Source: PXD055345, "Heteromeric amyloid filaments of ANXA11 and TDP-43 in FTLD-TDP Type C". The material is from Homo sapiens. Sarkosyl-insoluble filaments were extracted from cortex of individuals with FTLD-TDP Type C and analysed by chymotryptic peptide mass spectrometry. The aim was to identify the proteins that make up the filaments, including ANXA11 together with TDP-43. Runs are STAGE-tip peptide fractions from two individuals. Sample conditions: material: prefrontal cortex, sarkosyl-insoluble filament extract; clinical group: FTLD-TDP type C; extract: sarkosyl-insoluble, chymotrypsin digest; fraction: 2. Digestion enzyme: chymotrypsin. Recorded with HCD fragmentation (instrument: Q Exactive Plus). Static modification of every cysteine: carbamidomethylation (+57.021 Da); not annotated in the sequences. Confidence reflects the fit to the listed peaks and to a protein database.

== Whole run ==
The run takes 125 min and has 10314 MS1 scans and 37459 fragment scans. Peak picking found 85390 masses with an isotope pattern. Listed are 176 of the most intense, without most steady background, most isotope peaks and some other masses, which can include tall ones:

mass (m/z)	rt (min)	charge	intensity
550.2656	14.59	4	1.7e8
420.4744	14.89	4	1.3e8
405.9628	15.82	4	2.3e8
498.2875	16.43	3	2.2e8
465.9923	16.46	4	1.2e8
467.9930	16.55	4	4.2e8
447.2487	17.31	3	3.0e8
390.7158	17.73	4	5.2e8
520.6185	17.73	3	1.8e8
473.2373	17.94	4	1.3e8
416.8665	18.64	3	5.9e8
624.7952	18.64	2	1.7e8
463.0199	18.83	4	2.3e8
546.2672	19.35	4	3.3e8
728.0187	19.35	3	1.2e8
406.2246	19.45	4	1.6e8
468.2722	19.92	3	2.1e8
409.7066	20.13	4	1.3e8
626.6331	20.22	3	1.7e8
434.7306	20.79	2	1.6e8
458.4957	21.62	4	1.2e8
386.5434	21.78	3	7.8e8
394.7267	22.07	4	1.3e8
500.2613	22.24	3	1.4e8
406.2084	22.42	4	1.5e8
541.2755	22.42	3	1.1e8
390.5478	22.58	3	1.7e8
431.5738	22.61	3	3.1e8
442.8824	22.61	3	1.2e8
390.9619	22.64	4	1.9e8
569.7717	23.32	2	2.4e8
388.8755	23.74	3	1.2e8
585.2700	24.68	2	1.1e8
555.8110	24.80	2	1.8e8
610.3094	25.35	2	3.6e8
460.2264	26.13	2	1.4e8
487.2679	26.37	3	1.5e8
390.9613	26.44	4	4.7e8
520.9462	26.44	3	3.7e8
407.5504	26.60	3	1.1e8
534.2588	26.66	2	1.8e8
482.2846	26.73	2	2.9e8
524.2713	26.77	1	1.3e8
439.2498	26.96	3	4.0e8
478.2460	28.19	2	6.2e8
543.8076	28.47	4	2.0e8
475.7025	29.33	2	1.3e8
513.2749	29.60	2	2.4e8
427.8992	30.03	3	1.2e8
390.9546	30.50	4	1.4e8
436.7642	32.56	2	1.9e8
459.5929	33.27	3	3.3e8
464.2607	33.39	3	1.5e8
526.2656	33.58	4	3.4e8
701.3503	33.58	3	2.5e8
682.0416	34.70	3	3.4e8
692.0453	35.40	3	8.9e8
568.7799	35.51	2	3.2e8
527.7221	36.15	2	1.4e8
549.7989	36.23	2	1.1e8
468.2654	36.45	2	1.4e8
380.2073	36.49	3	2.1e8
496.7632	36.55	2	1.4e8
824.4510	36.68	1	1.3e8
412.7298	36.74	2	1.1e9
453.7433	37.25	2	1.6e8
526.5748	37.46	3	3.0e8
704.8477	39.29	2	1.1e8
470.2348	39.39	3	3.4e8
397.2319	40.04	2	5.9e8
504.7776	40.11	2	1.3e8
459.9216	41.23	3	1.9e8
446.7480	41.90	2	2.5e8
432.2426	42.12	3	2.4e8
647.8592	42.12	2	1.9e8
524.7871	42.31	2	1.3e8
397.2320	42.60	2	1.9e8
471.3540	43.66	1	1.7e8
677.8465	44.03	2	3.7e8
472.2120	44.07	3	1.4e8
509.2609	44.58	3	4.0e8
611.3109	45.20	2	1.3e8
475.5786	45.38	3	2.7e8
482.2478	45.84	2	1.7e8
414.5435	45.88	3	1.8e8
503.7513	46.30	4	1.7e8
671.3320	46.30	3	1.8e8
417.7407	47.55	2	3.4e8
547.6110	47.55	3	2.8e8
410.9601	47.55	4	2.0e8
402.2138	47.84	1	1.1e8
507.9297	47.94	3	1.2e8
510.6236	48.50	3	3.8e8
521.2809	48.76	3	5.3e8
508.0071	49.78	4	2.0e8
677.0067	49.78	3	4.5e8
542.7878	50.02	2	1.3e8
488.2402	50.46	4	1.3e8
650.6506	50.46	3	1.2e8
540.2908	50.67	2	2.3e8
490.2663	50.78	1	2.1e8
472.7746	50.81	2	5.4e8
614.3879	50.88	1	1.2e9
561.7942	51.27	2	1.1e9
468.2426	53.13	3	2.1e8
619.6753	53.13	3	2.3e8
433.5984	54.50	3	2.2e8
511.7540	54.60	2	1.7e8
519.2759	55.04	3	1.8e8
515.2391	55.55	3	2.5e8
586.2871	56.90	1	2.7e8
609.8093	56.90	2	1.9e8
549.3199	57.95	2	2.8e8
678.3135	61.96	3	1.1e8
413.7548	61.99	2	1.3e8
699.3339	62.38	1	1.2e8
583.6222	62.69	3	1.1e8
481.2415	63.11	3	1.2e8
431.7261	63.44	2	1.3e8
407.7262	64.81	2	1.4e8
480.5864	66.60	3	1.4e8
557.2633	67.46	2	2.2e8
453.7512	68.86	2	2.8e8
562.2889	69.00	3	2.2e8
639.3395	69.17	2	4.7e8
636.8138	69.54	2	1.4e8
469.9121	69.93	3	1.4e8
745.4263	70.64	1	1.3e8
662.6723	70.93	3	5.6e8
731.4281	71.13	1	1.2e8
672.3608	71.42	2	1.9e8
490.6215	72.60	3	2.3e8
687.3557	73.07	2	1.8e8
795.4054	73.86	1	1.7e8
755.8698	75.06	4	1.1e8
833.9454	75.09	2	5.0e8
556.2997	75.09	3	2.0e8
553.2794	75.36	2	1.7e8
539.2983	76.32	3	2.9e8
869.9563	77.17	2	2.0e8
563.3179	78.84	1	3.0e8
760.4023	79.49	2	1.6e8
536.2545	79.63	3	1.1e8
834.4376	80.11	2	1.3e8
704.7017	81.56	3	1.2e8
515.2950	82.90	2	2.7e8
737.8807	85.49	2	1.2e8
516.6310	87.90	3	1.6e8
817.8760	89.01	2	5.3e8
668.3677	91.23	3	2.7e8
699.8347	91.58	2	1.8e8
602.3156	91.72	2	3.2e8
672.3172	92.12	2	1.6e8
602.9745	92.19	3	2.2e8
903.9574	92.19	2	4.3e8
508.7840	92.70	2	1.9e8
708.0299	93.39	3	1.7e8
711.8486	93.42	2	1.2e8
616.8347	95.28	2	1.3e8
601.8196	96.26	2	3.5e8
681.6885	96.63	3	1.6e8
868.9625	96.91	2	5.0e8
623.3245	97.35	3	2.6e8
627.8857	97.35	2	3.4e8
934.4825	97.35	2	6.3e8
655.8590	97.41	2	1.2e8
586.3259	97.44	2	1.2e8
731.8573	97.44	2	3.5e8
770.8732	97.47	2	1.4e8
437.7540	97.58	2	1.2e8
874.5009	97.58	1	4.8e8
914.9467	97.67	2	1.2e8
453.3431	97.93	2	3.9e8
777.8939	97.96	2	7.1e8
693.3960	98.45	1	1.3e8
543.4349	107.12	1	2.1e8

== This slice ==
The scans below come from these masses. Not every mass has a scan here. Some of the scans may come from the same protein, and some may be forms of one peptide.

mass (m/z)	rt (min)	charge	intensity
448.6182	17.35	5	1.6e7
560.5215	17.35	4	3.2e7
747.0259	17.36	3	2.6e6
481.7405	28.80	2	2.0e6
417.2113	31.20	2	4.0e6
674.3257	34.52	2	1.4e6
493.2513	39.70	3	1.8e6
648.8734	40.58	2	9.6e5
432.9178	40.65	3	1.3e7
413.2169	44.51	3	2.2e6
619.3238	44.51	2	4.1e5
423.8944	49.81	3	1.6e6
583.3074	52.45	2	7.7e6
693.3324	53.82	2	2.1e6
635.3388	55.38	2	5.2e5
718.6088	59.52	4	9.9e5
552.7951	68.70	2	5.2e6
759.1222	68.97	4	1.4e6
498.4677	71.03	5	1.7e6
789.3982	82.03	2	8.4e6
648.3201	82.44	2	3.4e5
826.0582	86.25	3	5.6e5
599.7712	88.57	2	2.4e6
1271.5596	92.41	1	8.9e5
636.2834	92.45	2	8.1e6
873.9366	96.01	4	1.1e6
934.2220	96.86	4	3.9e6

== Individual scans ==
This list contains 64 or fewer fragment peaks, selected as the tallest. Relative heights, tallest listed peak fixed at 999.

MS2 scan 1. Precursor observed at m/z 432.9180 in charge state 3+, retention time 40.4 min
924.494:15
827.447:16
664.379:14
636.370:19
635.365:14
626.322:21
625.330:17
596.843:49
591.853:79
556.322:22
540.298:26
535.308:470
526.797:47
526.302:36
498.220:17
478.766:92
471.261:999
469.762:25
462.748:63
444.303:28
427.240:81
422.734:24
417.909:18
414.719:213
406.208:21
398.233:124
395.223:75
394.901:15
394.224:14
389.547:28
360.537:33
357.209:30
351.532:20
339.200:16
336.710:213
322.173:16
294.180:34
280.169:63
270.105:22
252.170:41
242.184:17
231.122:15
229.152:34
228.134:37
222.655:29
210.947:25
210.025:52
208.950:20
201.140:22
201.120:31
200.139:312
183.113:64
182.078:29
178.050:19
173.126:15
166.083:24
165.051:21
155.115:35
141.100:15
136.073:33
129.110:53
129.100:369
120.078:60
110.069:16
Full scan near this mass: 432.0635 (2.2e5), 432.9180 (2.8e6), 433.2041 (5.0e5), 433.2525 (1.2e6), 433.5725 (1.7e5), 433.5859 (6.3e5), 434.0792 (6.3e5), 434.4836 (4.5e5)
Peak identities:
a2	200.139
a2 iso1	201.140
y3++	222.655
b2	228.134
int(LK)	242.184
y5++	336.710
b3-NH3	339.200
y9+++	357.209
y6++	394.224
y10+++	394.901
y7++	422.734
precursor-NH3+++	427.240
y3	444.303
y8-NH3++	462.748
y8++	471.261
int(PGDVE)	498.220
y9-H2O++	526.302
y9-NH3++	526.797
y9++	535.308
y4-NH3	556.322
y10++	591.853
b6	625.330
y8-NH3	924.494
Proposed peptides:
* NLKPGDVERRL (very high)
From: Protein kinase C gamma type (PRKCG, P05129)

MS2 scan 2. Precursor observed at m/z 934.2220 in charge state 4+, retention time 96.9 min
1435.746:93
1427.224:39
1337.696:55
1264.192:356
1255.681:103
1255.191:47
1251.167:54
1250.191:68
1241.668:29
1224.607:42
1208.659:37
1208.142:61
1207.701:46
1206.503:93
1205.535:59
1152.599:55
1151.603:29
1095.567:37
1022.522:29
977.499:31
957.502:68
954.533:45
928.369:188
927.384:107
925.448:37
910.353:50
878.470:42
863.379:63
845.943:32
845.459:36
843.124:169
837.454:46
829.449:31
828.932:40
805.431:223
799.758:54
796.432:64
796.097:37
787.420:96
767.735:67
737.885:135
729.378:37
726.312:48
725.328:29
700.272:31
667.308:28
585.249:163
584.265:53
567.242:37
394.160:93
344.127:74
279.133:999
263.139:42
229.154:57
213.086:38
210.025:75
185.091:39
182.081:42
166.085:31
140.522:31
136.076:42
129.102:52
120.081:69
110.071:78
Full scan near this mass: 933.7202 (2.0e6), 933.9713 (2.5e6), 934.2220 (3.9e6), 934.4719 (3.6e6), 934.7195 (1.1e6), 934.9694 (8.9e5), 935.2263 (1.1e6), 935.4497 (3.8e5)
Peak identities:
immonium H	110.071
immonium Y	136.076
y1	182.081
int(DP-CO)	185.091
int(DP)	213.086
y2	279.133
int(PMD)	344.127
y3	394.160
int(PN[Deamidated]GLSD)	585.249
b13-NH3++	729.378
b13++	737.885
b21+++	767.735
b14++	787.420
b22+++	805.431
b15-H2O++	828.932
b23+++	843.124
y8	863.379
b16-H2O++	878.470
b26+++	957.502
y11	1206.503
b23-NH3++	1255.681
b23++	1264.192
b12	1337.696
b26-NH3++	1427.224
b26++	1435.746
Proposed peptides:
* QLEIRAPTADEIHVTVGEARNLIPMDPN[Deamidated]GLSDPY isolated at M+1 (high)
From: Protein kinase C gamma type (PRKCG, P05129)

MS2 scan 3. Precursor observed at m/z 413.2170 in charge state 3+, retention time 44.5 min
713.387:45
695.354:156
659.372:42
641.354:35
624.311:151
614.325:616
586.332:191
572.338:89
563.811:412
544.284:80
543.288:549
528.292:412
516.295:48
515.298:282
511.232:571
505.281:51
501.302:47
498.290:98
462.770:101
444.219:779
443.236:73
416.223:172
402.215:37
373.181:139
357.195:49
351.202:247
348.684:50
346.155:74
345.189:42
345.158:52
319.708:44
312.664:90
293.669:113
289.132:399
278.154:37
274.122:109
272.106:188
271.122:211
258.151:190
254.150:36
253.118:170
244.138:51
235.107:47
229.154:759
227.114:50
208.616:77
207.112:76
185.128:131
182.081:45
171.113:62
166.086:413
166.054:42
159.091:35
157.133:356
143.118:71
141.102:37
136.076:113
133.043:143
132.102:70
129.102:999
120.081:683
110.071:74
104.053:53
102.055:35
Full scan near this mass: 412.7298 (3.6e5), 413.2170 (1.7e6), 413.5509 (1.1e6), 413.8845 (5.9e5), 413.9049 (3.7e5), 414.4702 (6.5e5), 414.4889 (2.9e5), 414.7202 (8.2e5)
Peak identities:
immonium E	102.055
immonium F	120.081
immonium C(cam)	133.043
y1	166.086
b2-NH3	227.114
b2	244.138
y5++	312.664
int(AIC)	345.158
a3	345.189
int(CKG)	346.155
y3	351.202
b3	373.181
int(ICK)	402.215
a4	416.223
b4	444.219
y4	511.232
b5	543.288
a6	586.332
b6	614.325
y5	624.311
y6	695.354
Proposed peptides:
* SREAVAICKGF (very high)
From: Protein kinase C gamma type (PRKCG, P05129)

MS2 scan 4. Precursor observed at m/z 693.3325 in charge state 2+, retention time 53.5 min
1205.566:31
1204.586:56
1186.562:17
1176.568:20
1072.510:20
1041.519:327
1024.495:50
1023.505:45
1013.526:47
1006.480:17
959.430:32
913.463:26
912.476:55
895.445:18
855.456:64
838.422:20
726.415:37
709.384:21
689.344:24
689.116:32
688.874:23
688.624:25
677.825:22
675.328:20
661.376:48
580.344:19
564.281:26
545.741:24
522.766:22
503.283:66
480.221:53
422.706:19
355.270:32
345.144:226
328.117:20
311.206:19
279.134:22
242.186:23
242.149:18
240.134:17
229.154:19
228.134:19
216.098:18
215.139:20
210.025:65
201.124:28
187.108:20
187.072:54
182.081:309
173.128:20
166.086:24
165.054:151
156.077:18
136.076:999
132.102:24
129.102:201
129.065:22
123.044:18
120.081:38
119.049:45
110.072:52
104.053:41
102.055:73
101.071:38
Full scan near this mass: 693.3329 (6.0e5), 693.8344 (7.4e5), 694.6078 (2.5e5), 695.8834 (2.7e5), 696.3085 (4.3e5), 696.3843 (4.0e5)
Peak identities:
immonium Q	101.071
immonium E	102.055
immonium Y	136.076
y1	182.081
int(EG)	187.072
int(LN)	228.134
b2	242.186
y2	345.144
b3	355.270
b5-NH3	580.344
b6-NH3	709.384
b6	726.415
b7-NH3	838.422
b7	855.456
b8-NH3	895.445
b8	912.476
a9	1013.526
b9-H2O	1023.505
b9-NH3	1024.495
b9	1041.519
b10-H2O	1186.562
b10	1204.586
Proposed peptides:
* KLLNQEEGEYY (very high)
From: Protein kinase C gamma type (PRKCG, P05129) (or a close relative)

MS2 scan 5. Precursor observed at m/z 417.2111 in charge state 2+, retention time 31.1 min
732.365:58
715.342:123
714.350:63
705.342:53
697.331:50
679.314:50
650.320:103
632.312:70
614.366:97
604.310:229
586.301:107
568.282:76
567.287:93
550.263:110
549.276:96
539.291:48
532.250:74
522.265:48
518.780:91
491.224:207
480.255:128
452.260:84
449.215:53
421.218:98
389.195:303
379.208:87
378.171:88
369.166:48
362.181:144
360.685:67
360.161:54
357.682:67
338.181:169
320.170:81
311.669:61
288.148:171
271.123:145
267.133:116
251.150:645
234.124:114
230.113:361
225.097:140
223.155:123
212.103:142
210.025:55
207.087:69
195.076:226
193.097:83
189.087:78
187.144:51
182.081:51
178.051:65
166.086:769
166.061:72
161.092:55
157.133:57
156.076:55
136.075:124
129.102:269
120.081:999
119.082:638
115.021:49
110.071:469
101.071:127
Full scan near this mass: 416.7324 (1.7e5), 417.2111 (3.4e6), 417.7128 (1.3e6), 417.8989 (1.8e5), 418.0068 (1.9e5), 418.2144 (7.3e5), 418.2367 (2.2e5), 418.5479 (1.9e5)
Peak identities:
immonium Q	101.071
immonium H	110.071
immonium F	120.081
int(ST-CO)	161.092
y1	166.086
int(ST)	189.087
int(HS-H2O)	207.087
b2-H2O	212.103
int(LH-CO)	223.155
int(HS)	225.097
b2	230.113
int(LH)	251.150
y2	267.133
int(LHS-H2O)	320.170
int(LHS)	338.181
y6-H2O++	357.682
int(QLH)	379.208
a4	452.260
b4	480.255
y4	491.224
a5	539.291
b5-H2O	549.276
b5-NH3	550.263
b5	567.287
y5-H2O	586.301
y5	604.310
b6-H2O	650.320
y6-H2O	714.350
y6-NH3	715.342
y6	732.365
Proposed peptides:
* TQLHSTF (very high)
From: Protein kinase C gamma type (PRKCG, P05129)

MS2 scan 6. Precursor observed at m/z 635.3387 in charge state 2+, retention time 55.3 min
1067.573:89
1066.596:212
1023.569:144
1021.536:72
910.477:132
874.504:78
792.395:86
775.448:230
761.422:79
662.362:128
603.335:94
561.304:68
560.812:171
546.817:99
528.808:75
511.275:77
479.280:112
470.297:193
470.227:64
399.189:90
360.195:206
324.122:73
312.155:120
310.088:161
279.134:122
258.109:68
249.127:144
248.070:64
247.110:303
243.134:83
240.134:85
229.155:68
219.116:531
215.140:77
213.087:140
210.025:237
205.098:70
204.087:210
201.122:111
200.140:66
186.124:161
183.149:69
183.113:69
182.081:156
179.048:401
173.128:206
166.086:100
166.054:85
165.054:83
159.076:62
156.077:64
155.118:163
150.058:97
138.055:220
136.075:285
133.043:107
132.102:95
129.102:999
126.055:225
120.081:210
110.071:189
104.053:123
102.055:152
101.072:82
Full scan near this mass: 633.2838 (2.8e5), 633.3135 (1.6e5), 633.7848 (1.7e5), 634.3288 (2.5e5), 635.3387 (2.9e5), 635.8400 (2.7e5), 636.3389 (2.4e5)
Peak identities:
immonium M	104.053
immonium F	120.081
y1	150.058
b2-CH4SO	183.113
a2	219.116
b2	247.110
y2	249.127
b3	360.195
b10++	511.275
b11++	560.812
precursor-CH4SO++	603.335
y9	910.477
b10	1021.536
y10	1023.569
Proposed peptides:
* M[Oxidation]VLGKGSFGKVM (moderate)
From: Protein kinase C gamma type (PRKCG, P05129) (or a close relative), if the peptide is right

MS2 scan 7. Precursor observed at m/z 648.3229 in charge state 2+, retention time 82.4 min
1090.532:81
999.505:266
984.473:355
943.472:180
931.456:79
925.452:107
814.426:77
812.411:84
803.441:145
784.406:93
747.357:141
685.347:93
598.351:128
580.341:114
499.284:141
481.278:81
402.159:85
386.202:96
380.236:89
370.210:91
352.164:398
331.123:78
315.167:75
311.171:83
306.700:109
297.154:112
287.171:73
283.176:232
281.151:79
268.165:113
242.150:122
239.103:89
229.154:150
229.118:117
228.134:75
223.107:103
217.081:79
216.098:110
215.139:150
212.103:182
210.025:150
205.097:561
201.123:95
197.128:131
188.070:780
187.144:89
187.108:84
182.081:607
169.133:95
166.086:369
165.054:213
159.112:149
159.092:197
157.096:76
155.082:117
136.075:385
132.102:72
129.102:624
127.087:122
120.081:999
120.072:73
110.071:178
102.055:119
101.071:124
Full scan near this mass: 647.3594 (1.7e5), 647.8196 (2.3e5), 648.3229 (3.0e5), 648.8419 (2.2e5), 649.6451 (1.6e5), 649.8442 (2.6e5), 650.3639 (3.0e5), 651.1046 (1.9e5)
Peak identities:
immonium E	102.055
a2	127.087
y1	132.102
b2	155.082
b3	212.103
y2	229.154
a4	283.176
b4	311.171
y10	984.473
Proposed peptides:
* GPGVGDSEGGPRPL isolated at M+1 (moderate)
* VSQVISAEEFW isolated at M+1 (very low)
From: Protein kinase C gamma type (PRKCG, P05129), if the peptide is right

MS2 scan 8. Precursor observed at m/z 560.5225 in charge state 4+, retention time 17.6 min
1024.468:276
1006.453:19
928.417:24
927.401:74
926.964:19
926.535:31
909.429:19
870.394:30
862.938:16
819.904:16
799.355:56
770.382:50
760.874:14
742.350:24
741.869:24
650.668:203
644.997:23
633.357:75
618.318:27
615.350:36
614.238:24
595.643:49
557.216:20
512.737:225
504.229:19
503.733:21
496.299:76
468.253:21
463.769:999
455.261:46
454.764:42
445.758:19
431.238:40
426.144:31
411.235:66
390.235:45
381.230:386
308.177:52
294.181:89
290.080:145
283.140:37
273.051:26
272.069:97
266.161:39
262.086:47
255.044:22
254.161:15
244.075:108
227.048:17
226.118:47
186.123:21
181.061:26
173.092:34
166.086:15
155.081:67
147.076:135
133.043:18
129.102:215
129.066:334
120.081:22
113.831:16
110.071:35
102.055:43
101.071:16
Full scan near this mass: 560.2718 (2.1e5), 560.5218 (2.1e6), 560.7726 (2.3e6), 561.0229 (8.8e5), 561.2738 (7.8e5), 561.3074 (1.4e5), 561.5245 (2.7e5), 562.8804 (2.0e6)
Peak identities:
immonium Q	101.071
a1	102.055
immonium H	110.071
immonium F	120.081
int(GA)	129.066
immonium C(cam)	133.043
int(PG)	155.081
y1	166.086
int(GK)	186.123
int(PQ)	226.118
int(PR)	254.161
a2	262.086
int(KH)	266.161
b2-H2O	272.069
int(GPQ)	283.140
b2	290.080
y2	294.181
int(KGPQ)	411.235
b4-H2O	426.144
y3	431.238
y7-NH3++	455.261
y7++	463.769
int(PGAGKG)	468.253
int(PRNK)	496.299
int(PQTDD)	557.216
y17+++	618.318
int(PRNKH)	633.357
y18+++	650.668
y12++	741.869
y13++	770.382
y15++	862.938
y7	926.535
y17++	926.964
Proposed peptides:
* ECPGAGKGPQTDDPRNKHKF (high)
From: Protein kinase C gamma type (PRKCG, P05129)

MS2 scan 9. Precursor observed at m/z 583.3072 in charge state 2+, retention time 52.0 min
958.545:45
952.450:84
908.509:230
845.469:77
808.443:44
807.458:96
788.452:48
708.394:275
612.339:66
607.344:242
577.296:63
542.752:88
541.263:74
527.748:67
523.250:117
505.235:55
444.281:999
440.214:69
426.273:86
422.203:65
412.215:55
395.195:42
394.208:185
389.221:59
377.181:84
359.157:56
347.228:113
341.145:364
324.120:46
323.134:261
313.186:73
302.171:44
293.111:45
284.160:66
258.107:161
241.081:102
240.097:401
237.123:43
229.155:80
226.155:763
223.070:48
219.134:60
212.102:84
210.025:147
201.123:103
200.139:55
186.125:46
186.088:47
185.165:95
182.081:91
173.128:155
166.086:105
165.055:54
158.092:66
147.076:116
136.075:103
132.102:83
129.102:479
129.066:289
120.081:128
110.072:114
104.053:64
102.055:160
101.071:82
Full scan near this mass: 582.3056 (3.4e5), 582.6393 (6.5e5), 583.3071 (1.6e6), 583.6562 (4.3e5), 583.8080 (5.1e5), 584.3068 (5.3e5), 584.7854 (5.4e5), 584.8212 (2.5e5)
Peak identities:
immonium Q	101.071
a1	102.055
y1	132.102
immonium Y	136.075
y2-H2O	201.123
y2	219.134
int(PK)	226.155
b2-H2O	240.097
b2-NH3	241.081
b2	258.107
int(TVT-H2O)	284.160
int(TVT)	302.171
int(PKS)	313.186
b3-H2O	341.145
y3	347.228
b3	359.157
int(YPK)	389.221
y4-H2O	426.273
b4-H2O	440.214
y4	444.281
b5-H2O	541.263
y5	607.344
y6	708.394
y7	807.458
y8	908.509
Proposed peptides:
* EQTVTYPKSL (very high)
From: Protein kinase C gamma type (PRKCG, P05129)

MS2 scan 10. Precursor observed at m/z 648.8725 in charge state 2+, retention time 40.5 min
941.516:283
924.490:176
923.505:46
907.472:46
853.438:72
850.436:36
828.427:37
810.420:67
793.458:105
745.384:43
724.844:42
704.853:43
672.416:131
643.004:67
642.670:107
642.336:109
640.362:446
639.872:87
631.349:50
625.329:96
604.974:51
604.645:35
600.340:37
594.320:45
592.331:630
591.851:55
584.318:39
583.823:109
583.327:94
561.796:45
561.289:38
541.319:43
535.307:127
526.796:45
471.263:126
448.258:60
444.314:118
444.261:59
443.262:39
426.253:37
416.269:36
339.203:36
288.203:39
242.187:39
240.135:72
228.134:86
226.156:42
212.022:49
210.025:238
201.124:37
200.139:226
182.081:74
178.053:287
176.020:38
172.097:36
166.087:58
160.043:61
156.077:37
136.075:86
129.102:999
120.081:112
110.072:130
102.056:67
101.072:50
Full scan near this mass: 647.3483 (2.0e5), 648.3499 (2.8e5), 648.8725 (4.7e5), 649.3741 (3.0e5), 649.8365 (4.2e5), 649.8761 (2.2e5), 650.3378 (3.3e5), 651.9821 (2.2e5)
Same neutral mass as scan 1, at another charge and at about the same time. The peaks in common include that scan's b2, b6, y8++, y9++ and y10++.
Peak identities:
immonium E	102.056
a2	200.139
b2	228.134
y2	288.203
b3-NH3	339.203
y8++	471.263
y9-NH3++	526.796
y9++	535.307
int(VERR)	541.319
b10++	583.327
b10++ iso1	583.823
y10++	591.851
b6	625.329
precursor-H2O++	639.872
precursor-NH3++	640.362
y5	672.416
b8	853.438
y8-H2O	923.505
y8-NH3	924.490
y8	941.516
Proposed peptides:
* NLKPGDVERRL (very high)
From: Protein kinase C gamma type (PRKCG, P05129)

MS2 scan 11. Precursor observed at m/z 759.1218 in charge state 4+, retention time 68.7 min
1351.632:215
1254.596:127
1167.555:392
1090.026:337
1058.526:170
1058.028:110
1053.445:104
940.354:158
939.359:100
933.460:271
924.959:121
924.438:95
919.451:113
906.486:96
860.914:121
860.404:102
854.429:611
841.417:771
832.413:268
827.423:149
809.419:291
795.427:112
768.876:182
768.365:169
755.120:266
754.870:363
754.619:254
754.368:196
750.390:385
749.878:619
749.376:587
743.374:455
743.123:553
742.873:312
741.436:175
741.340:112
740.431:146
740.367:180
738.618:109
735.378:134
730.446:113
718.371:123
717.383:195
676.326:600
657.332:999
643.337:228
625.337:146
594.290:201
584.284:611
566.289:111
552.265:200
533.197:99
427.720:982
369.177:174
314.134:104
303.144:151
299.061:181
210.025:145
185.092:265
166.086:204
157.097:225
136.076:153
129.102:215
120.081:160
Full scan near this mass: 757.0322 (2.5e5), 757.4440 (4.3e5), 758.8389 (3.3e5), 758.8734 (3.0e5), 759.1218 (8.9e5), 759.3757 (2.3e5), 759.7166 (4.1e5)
Peak identities:
immonium F	120.081
int(PS-CO)	157.097
y1	166.086
int(PS)	185.092
int(PTD)	314.134
int(PSPS)	369.177
y6++	427.720
b10++	552.265
y9++	584.284
b12++	657.332
y11++	676.326
precursor-CH4SO++++	742.873
precursor-CH4SO++++ iso1	743.123
precursor-CH4SO++++ iso2	743.374
b14++	749.376
b14++ iso1	749.878
precursor-H2O++++	754.368
precursor-NH3++++	754.619
precursor-NH3++++ iso1	754.870
precursor-NH3++++ iso2	755.120
y13++	768.365
b16-H2O++	832.413
b16++	841.417
y6	854.429
y15++	860.404
b18++	933.460
b21++	1090.026
y9	1167.555
y10	1254.596
y11	1351.632
Proposed peptides:
* ERVRM[Oxidation]GPSSSPIPSPSPSPTDPKRCFF isolated at M+1 (high)
From: Protein kinase C gamma type (PRKCG, P05129)

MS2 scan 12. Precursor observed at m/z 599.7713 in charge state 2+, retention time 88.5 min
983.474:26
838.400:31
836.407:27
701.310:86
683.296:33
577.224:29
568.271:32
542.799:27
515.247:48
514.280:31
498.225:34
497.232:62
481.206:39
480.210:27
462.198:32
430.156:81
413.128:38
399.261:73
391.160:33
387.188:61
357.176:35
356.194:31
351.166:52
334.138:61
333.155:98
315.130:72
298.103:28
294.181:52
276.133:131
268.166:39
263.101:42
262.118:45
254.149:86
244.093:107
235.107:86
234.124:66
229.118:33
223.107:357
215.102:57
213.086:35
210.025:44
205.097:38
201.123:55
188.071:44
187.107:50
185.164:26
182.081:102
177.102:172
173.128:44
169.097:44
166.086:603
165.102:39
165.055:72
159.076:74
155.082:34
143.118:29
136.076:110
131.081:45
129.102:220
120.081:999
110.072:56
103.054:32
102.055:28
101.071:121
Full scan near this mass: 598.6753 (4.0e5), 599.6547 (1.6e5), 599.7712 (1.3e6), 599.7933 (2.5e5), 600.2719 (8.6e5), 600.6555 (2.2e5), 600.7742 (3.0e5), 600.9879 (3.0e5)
Peak identities:
immonium Q	101.071
immonium F	120.081
a2	131.081
b2	159.076
y1	166.086
int(SI-CO)	173.128
int(SI)	201.123
y2-H2O	205.097
y2	223.107
int(ID)	229.118
int(DF-CO)	235.107
int(DQ)	244.093
b3-H2O	254.149
int(DF)	263.101
int(FQ)	276.133
int(DQA)	315.130
y3-H2O	333.155
y3-NH3	334.138
y3	351.166
int(IDQ)	357.176
b4	387.188
int(DFQ)	391.160
int(DQAD)	430.156
int(QADF)	462.198
y4-NH3	481.206
b5-H2O	497.232
b5	515.247
b6-H2O	568.271
b7-H2O	683.296
b7	701.310
Proposed peptides:
* ASIDQADFQGF (very high)
From: Protein kinase C gamma type (PRKCG, P05129)

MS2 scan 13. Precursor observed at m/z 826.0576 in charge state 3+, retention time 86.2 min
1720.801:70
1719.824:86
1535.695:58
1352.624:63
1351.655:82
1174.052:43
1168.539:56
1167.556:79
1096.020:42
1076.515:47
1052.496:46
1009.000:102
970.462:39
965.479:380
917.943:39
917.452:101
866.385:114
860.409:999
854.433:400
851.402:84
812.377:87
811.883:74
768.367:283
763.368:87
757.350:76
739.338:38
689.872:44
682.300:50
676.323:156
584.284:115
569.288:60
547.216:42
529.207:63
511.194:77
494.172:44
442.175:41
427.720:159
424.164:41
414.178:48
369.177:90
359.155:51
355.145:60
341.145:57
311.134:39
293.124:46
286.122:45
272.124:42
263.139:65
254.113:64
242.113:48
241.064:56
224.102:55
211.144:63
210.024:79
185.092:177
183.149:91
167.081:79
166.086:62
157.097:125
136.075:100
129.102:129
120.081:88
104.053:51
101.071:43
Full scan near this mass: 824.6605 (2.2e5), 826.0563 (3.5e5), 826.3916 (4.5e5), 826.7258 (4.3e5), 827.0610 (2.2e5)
Peak identities:
immonium M	104.053
immonium F	120.081
int(PS-CO)	157.097
y1	166.086
int(PS-H2O)	167.081
int(PI-CO)	183.149
int(PS)	185.092
int(PI)	211.144
int(GPS-H2O)	224.102
int(GPS)	242.113
int(PSS-H2O)	254.113
int(PSS)	272.124
b3	286.122
b4-H2O	355.145
int(PSSS)	359.155
int(PSPS)	369.177
y6++	427.720
b5-H2O	442.175
b6-H2O	529.207
b6	547.216
int(PSSSPI)	569.288
y9++	584.284
y11++	676.323
b8-H2O	739.338
b8	757.350
y21+++	763.368
y13++	768.367
y14++	811.883
y14++ iso1	812.377
y15-H2O++	851.402
y6	854.433
y15++	860.409
y17++	965.479
y18++	1009.000
y20++	1096.020
y9	1167.556
y11	1351.655
Proposed peptides:
* MGPSSSPIPSPSPSPTDPKRCFF (very high)
From: Protein kinase C gamma type (PRKCG, P05129)

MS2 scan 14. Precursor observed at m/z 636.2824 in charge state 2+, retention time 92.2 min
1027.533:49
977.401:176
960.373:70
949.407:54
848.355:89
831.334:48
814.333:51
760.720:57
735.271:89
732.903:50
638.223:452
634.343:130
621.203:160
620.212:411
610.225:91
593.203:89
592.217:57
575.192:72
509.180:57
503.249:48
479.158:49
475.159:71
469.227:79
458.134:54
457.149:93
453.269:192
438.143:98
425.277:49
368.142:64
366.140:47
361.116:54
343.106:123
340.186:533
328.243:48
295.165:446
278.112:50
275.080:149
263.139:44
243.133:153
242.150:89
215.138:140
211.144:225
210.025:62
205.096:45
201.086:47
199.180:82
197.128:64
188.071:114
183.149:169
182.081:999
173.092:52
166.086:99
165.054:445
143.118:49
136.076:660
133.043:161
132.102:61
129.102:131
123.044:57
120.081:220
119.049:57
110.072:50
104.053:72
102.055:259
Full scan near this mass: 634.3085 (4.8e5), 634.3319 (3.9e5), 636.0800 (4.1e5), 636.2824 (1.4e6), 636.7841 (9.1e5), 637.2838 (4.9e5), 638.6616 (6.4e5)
Peak identities:
a1	102.055
immonium C(cam)	133.043
immonium Y	136.076
a2	173.092
y1	182.081
int(PL-CO)	183.149
b2	201.086
int(PL)	211.144
int(LE-CO)	215.138
int(LE)	243.133
int(CN)	275.080
int(NY)	278.112
y2	295.165
int(PLE)	340.186
b3-H2O	343.106
b3	361.116
int(CNY)	438.143
int(PLEL)	453.269
b4-H2O	457.149
b4-NH3	458.134
b4	475.159
int(YPLE)	503.249
int(ACNY)	509.180
a5	610.225
b5-H2O	620.212
y5	634.343
b5	638.223
b6	735.271
b7-NH3	831.334
b7	848.355
a8	949.407
b8-NH3	960.373
b8	977.401
Proposed peptides:
* EACNYPLELY (very high)
From: Protein kinase C gamma type (PRKCG, P05129)

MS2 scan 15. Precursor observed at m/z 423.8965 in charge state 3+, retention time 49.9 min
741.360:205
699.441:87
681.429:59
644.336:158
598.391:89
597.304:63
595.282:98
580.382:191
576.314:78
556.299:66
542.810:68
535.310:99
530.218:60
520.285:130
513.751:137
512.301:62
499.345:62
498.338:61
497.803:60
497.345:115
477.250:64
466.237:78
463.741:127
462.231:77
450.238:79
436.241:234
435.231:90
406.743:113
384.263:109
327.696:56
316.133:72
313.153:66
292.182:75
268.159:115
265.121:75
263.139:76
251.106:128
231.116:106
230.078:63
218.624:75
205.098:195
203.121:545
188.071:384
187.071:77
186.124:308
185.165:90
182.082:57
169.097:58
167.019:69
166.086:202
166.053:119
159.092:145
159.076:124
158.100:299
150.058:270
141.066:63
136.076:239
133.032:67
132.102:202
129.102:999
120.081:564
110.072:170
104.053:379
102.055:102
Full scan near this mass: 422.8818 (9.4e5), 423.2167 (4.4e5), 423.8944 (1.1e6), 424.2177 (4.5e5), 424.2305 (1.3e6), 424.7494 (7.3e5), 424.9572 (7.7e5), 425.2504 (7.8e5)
Peak identities:
y1-CH4SO	102.055
immonium M	104.053
immonium F	120.081
y1	166.053
a2	203.121
b2	231.116
y2	265.121
y8++	435.231
y4	450.238
y9++	463.741
y10++	520.285
y5	597.304
y7	741.360
Proposed peptides:
* MVLGKGSFGKVM[Oxidation] (high)
From: Protein kinase C gamma type (PRKCG, P05129) (or a close relative)

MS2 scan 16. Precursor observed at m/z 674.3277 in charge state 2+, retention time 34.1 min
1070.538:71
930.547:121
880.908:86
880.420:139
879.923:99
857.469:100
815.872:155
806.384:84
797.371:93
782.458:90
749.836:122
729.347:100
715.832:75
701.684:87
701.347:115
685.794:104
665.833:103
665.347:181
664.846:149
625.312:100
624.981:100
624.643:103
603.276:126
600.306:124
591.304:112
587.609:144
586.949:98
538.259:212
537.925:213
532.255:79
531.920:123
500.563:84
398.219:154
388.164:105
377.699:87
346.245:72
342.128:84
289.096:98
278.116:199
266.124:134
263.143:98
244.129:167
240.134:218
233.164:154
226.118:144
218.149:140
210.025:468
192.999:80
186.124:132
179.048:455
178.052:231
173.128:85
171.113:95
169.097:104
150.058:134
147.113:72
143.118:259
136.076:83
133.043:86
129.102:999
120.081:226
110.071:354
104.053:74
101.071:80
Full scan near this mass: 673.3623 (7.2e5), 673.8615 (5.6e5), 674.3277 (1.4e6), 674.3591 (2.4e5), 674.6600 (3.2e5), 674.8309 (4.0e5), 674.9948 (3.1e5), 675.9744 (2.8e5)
Peak identities:
immonium Q	101.071
immonium C(cam)	133.043
a2	143.118
b2	171.113
y1	179.048
y2	278.116
y3-H2O	388.164
b10	1070.538
Proposed peptides:
* GIGKQGLQCQVC (moderate)
From: Protein kinase C gamma type (PRKCG, P05129), if the peptide is right

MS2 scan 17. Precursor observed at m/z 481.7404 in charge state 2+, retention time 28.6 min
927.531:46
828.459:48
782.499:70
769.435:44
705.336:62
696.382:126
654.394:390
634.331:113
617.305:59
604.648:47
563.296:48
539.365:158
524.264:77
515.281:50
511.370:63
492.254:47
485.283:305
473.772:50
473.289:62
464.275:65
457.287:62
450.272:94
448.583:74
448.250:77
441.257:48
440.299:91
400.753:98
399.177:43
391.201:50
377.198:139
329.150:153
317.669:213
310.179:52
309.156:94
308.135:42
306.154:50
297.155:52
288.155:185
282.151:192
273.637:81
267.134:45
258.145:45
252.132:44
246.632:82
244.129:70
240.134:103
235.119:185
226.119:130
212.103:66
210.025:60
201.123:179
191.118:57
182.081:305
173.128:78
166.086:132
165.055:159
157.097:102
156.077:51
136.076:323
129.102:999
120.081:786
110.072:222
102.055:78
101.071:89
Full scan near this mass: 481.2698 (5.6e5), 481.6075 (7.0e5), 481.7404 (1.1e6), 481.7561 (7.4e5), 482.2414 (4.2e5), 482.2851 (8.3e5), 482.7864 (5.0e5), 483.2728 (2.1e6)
Peak identities:
immonium E	102.055
immonium H	110.072
immonium F	120.081
immonium Y	136.076
y1	182.081
b2-H2O	240.134
b4++	246.632
b2	258.145
b5-NH3++	273.637
b5++	282.151
int(PHA)	306.154
b6-NH3++	309.156
b6++	317.669
y2	329.150
b7++	391.201
b4	492.254
int(PHAAF)	524.264
b5	563.296
b6-NH3	617.305
b6	634.331
y6	705.336
Proposed peptides:
* KEPHAAFY (very high)
From: Protein kinase C gamma type (PRKCG, P05129)

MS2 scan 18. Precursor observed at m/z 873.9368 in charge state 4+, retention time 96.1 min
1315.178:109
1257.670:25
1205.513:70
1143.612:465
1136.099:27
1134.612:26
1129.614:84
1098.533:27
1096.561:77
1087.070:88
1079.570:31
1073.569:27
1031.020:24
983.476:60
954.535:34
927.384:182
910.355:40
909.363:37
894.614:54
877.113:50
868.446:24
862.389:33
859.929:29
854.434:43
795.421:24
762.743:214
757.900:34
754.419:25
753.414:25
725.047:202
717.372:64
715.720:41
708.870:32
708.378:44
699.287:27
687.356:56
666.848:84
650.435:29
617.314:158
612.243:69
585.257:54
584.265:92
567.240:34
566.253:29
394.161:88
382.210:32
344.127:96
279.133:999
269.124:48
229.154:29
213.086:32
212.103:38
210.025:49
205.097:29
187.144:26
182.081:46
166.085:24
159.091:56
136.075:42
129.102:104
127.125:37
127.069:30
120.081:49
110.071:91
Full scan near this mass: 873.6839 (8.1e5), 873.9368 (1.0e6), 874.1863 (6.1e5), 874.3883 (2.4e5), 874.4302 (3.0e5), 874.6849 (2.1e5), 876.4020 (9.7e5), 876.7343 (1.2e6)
Peak identities:
immonium H	110.071
immonium Y	136.075
y1	182.081
int(PN)	212.103
int(DP)	213.086
int(PNG)	269.124
y2	279.133
int(PMD)	344.127
b3-NH3	382.210
y3	394.161
int(PNGLSD)	584.265
int(PMDPNG)	612.243
b11++	617.314
b12++	666.848
b19+++	687.356
b13++	717.372
b20+++	725.047
b14-H2O++	757.900
b21+++	762.743
b15++	795.421
b8	854.434
b16++	859.929
y8	862.389
b24+++	877.113
b9	983.476
b20++	1087.070
b10	1096.561
b21-H2O++	1134.612
b21++	1143.612
y11	1205.513
b24++	1315.178
Proposed peptides:
* EIRAPTADEIHVTVGEARNLIPMDPNGLSDPY isolated at M+2 (very high)
From: Protein kinase C gamma type (PRKCG, P05129)

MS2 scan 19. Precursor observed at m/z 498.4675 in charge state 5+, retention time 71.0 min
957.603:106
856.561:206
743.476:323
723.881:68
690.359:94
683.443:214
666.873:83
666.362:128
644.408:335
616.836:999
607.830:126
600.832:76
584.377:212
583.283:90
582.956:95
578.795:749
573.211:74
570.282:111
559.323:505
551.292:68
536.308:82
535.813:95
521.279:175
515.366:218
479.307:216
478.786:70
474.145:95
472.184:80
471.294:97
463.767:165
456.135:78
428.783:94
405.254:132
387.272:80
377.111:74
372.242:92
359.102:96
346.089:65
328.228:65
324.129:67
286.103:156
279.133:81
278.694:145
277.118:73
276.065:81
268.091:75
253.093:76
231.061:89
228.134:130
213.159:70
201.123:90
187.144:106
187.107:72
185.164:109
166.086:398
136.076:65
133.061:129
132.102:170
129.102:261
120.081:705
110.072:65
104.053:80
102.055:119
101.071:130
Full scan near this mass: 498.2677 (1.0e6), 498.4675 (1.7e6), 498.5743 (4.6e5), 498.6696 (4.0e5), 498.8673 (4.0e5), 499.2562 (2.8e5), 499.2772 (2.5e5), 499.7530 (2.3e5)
Peak identities:
immonium Q	101.071
immonium E	102.055
b2++	129.102
y1	132.102
y2-H2O	213.159
int(VQ)	228.134
int(DD)	231.061
int(DC)	276.065
int(DDD)	346.089
int(DCT-H2O)	359.102
y6++	372.242
int(DCT)	377.111
y3	387.272
y7++	428.783
b8++	463.767
b4	471.294
int(QDDD)	474.145
y8++	479.307
y4	515.366
b9++	521.279
y9++	559.323
b10-NH3++	570.282
b10++	578.795
b5	584.377
y10-H2O++	607.830
y10++	616.836
y5	644.408
b6	683.443
y12++	723.881
y6	743.476
y7	856.561
y8	957.603
Proposed peptides:
* KKDVIVQDDDVDCTLVEKRVL isolated at M+1 (very high)
From: Protein kinase C gamma type (PRKCG, P05129)

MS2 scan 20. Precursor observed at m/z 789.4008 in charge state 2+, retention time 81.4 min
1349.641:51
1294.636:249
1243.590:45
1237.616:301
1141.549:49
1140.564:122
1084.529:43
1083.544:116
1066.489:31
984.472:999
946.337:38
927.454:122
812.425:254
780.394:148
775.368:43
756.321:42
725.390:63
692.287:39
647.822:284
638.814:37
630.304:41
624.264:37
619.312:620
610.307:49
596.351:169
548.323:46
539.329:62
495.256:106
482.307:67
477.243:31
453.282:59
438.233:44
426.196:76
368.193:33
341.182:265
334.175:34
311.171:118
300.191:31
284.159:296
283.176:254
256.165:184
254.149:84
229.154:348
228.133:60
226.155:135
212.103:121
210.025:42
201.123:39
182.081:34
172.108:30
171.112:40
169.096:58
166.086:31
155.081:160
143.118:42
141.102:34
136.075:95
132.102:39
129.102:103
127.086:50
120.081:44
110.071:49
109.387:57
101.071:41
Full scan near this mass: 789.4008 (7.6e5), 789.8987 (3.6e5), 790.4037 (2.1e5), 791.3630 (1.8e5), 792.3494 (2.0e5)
Peak identities:
int(GP-CO)	127.086
y1	132.102
int(GL-CO)	143.118
int(GP)	155.081
int(GL)	171.112
int(GPG)	212.103
int(GLG)	228.133
y2	229.154
int(PGV)	254.149
a3	256.165
b3	284.159
int(GPGV)	311.171
b4	341.182
int(PGVGD)	426.196
b5	438.233
b6-H2O	477.243
y4	482.307
b6	495.256
y5	539.329
y6	596.351
y13-H2O++	610.307
y13++	619.312
y14-H2O++	638.814
y14++	647.822
y7	725.390
precursor-H2O++	780.394
y8	812.425
y9	927.454
y10	984.472
y11	1083.544
y12	1140.564
y13	1237.616
y14	1294.636
b15	1349.641
Proposed peptides:
* [Acetyl]-AGLGPGVGDSEGGPRPL (very high)
From: Protein kinase C gamma type (PRKCG, P05129)

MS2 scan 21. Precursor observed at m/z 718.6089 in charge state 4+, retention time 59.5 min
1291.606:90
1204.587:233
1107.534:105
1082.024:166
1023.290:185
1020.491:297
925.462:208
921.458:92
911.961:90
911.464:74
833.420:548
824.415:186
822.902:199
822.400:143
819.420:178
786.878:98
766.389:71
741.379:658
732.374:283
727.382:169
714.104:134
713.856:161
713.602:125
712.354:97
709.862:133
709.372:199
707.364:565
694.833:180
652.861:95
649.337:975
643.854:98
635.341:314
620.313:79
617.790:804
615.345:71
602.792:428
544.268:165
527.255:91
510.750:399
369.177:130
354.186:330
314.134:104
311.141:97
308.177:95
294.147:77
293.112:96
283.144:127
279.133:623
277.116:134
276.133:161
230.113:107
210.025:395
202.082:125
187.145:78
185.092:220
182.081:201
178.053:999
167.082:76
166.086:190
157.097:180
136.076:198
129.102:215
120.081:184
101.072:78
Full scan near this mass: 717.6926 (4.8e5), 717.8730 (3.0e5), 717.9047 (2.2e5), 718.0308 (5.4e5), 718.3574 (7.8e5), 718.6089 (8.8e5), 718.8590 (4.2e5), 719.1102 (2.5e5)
Peak identities:
immonium F	120.081
int(PS-CO)	157.097
y1	166.086
int(PS-H2O)	167.082
int(PS)	185.092
int(PTD)	314.134
y5++	354.186
int(PSPS)	369.177
y8++	510.750
b10++	544.268
y10++	602.792
b12++	649.337
y12++	694.833
y5	707.364
b6-NH3	712.354
precursor-H2O++++	713.602
precursor-NH3++++	713.856
precursor-NH3++++ iso1	714.104
b14-H2O++	732.374
b14++	741.379
y14++	786.878
b16-H2O++	824.415
b16++	833.420
b18++	925.462
y8	1020.491
b21++	1082.024
y10	1204.587
y11	1291.606
Proposed peptides:
* ERVRMGPSSSPIPSPSPSPTDPKRCF isolated at M+2 (high)
From: Protein kinase C gamma type (PRKCG, P05129)

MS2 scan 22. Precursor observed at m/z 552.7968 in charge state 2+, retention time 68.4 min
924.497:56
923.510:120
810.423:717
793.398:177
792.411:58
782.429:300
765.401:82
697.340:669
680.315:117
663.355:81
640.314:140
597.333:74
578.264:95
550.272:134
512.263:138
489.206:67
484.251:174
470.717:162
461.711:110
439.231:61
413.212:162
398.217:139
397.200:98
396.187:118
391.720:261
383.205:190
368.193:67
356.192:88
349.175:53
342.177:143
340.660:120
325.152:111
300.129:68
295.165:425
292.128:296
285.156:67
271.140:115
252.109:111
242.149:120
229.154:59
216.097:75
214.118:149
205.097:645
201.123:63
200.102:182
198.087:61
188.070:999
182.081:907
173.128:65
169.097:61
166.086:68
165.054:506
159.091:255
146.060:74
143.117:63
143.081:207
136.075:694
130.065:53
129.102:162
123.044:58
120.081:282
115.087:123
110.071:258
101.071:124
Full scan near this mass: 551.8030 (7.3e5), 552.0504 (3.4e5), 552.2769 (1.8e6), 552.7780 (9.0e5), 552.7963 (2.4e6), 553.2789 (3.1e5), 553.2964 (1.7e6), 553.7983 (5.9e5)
Peak identities:
immonium Q	101.071
immonium H	110.071
immonium F	120.081
immonium Y	136.075
y1	182.081
int(HN)	252.109
y2	295.165
int(NQG)	300.129
b6-NH3++	340.660
b6++	349.175
b7-NH3++	397.200
b3	398.217
int(NQGI)	413.212
b4	512.263
b5	640.314
b6-NH3	680.315
b6	697.340
a7	782.429
b7-H2O	792.411
b7-NH3	793.398
b7	810.423
b8	923.510
Proposed peptides:
* FLHNQGIIY (high)
From: Protein kinase C gamma type (PRKCG, P05129)

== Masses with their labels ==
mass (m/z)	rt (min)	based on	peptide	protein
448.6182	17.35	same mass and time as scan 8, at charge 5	ECPGAGKGPQTDDPRNKHKF	PRKCG
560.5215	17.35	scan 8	ECPGAGKGPQTDDPRNKHKF	PRKCG
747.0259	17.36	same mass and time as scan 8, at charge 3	ECPGAGKGPQTDDPRNKHKF	PRKCG
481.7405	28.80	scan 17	KEPHAAFY	PRKCG
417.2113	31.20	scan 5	TQLHSTF	PRKCG
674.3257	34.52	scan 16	GIGKQGLQCQVC (uncertain)	PRKCG, if the peptide is right
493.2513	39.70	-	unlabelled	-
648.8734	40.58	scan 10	NLKPGDVERRL	PRKCG
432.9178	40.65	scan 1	NLKPGDVERRL	PRKCG
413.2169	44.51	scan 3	SREAVAICKGF	PRKCG
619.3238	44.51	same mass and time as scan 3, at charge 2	SREAVAICKGF	PRKCG
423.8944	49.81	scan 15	MVLGKGSFGKVM[Oxidation]	PRKCG (or a close relative)
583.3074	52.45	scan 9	EQTVTYPKSL	PRKCG
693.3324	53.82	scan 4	KLLNQEEGEYY	PRKCG (or a close relative)
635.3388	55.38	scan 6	M[Oxidation]VLGKGSFGKVM (uncertain)	PRKCG (or a close relative), if the peptide is right
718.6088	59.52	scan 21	ERVRMGPSSSPIPSPSPSPTDPKRCF isolated at M+2	PRKCG
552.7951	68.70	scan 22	FLHNQGIIY	PRKCG
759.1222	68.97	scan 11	ERVRM[Oxidation]GPSSSPIPSPSPSPTDPKRCFF isolated at M+1	PRKCG
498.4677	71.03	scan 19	KKDVIVQDDDVDCTLVEKRVL isolated at M+1	PRKCG
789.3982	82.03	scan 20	[Acetyl]-AGLGPGVGDSEGGPRPL	PRKCG
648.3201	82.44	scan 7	GPGVGDSEGGPRPL isolated at M+1 (uncertain)	PRKCG, if the peptide is right
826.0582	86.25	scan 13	MGPSSSPIPSPSPSPTDPKRCFF	PRKCG
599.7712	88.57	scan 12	ASIDQADFQGF	PRKCG
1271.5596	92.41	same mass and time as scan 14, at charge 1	EACNYPLELY	PRKCG
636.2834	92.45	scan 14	EACNYPLELY	PRKCG
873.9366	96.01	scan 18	EIRAPTADEIHVTVGEARNLIPMDPNGLSDPY isolated at M+2	PRKCG
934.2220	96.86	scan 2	QLEIRAPTADEIHVTVGEARNLIPMDPN[Deamidated]GLSDPY isolated at M+1	PRKCG

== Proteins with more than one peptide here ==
- Scans 1, 2, 3, 4, 5, 8, 9, 10, 11, 12, 13, 14, 15, 17, 18, 19, 20, 21 and 22: 18 peptides of Protein kinase C gamma type (PRKCG, P05129). These scans cover residues 2-18, 84-103, 162-195, 230-240, 276-286, 303-339, 355-366, 383-403, 418-424, 453-460, 470-478, 569-589 and 663-673 of its 697 residues. 2 of the peptides could also come from a close relative. Scans 6, 7 and 16 may belong here too.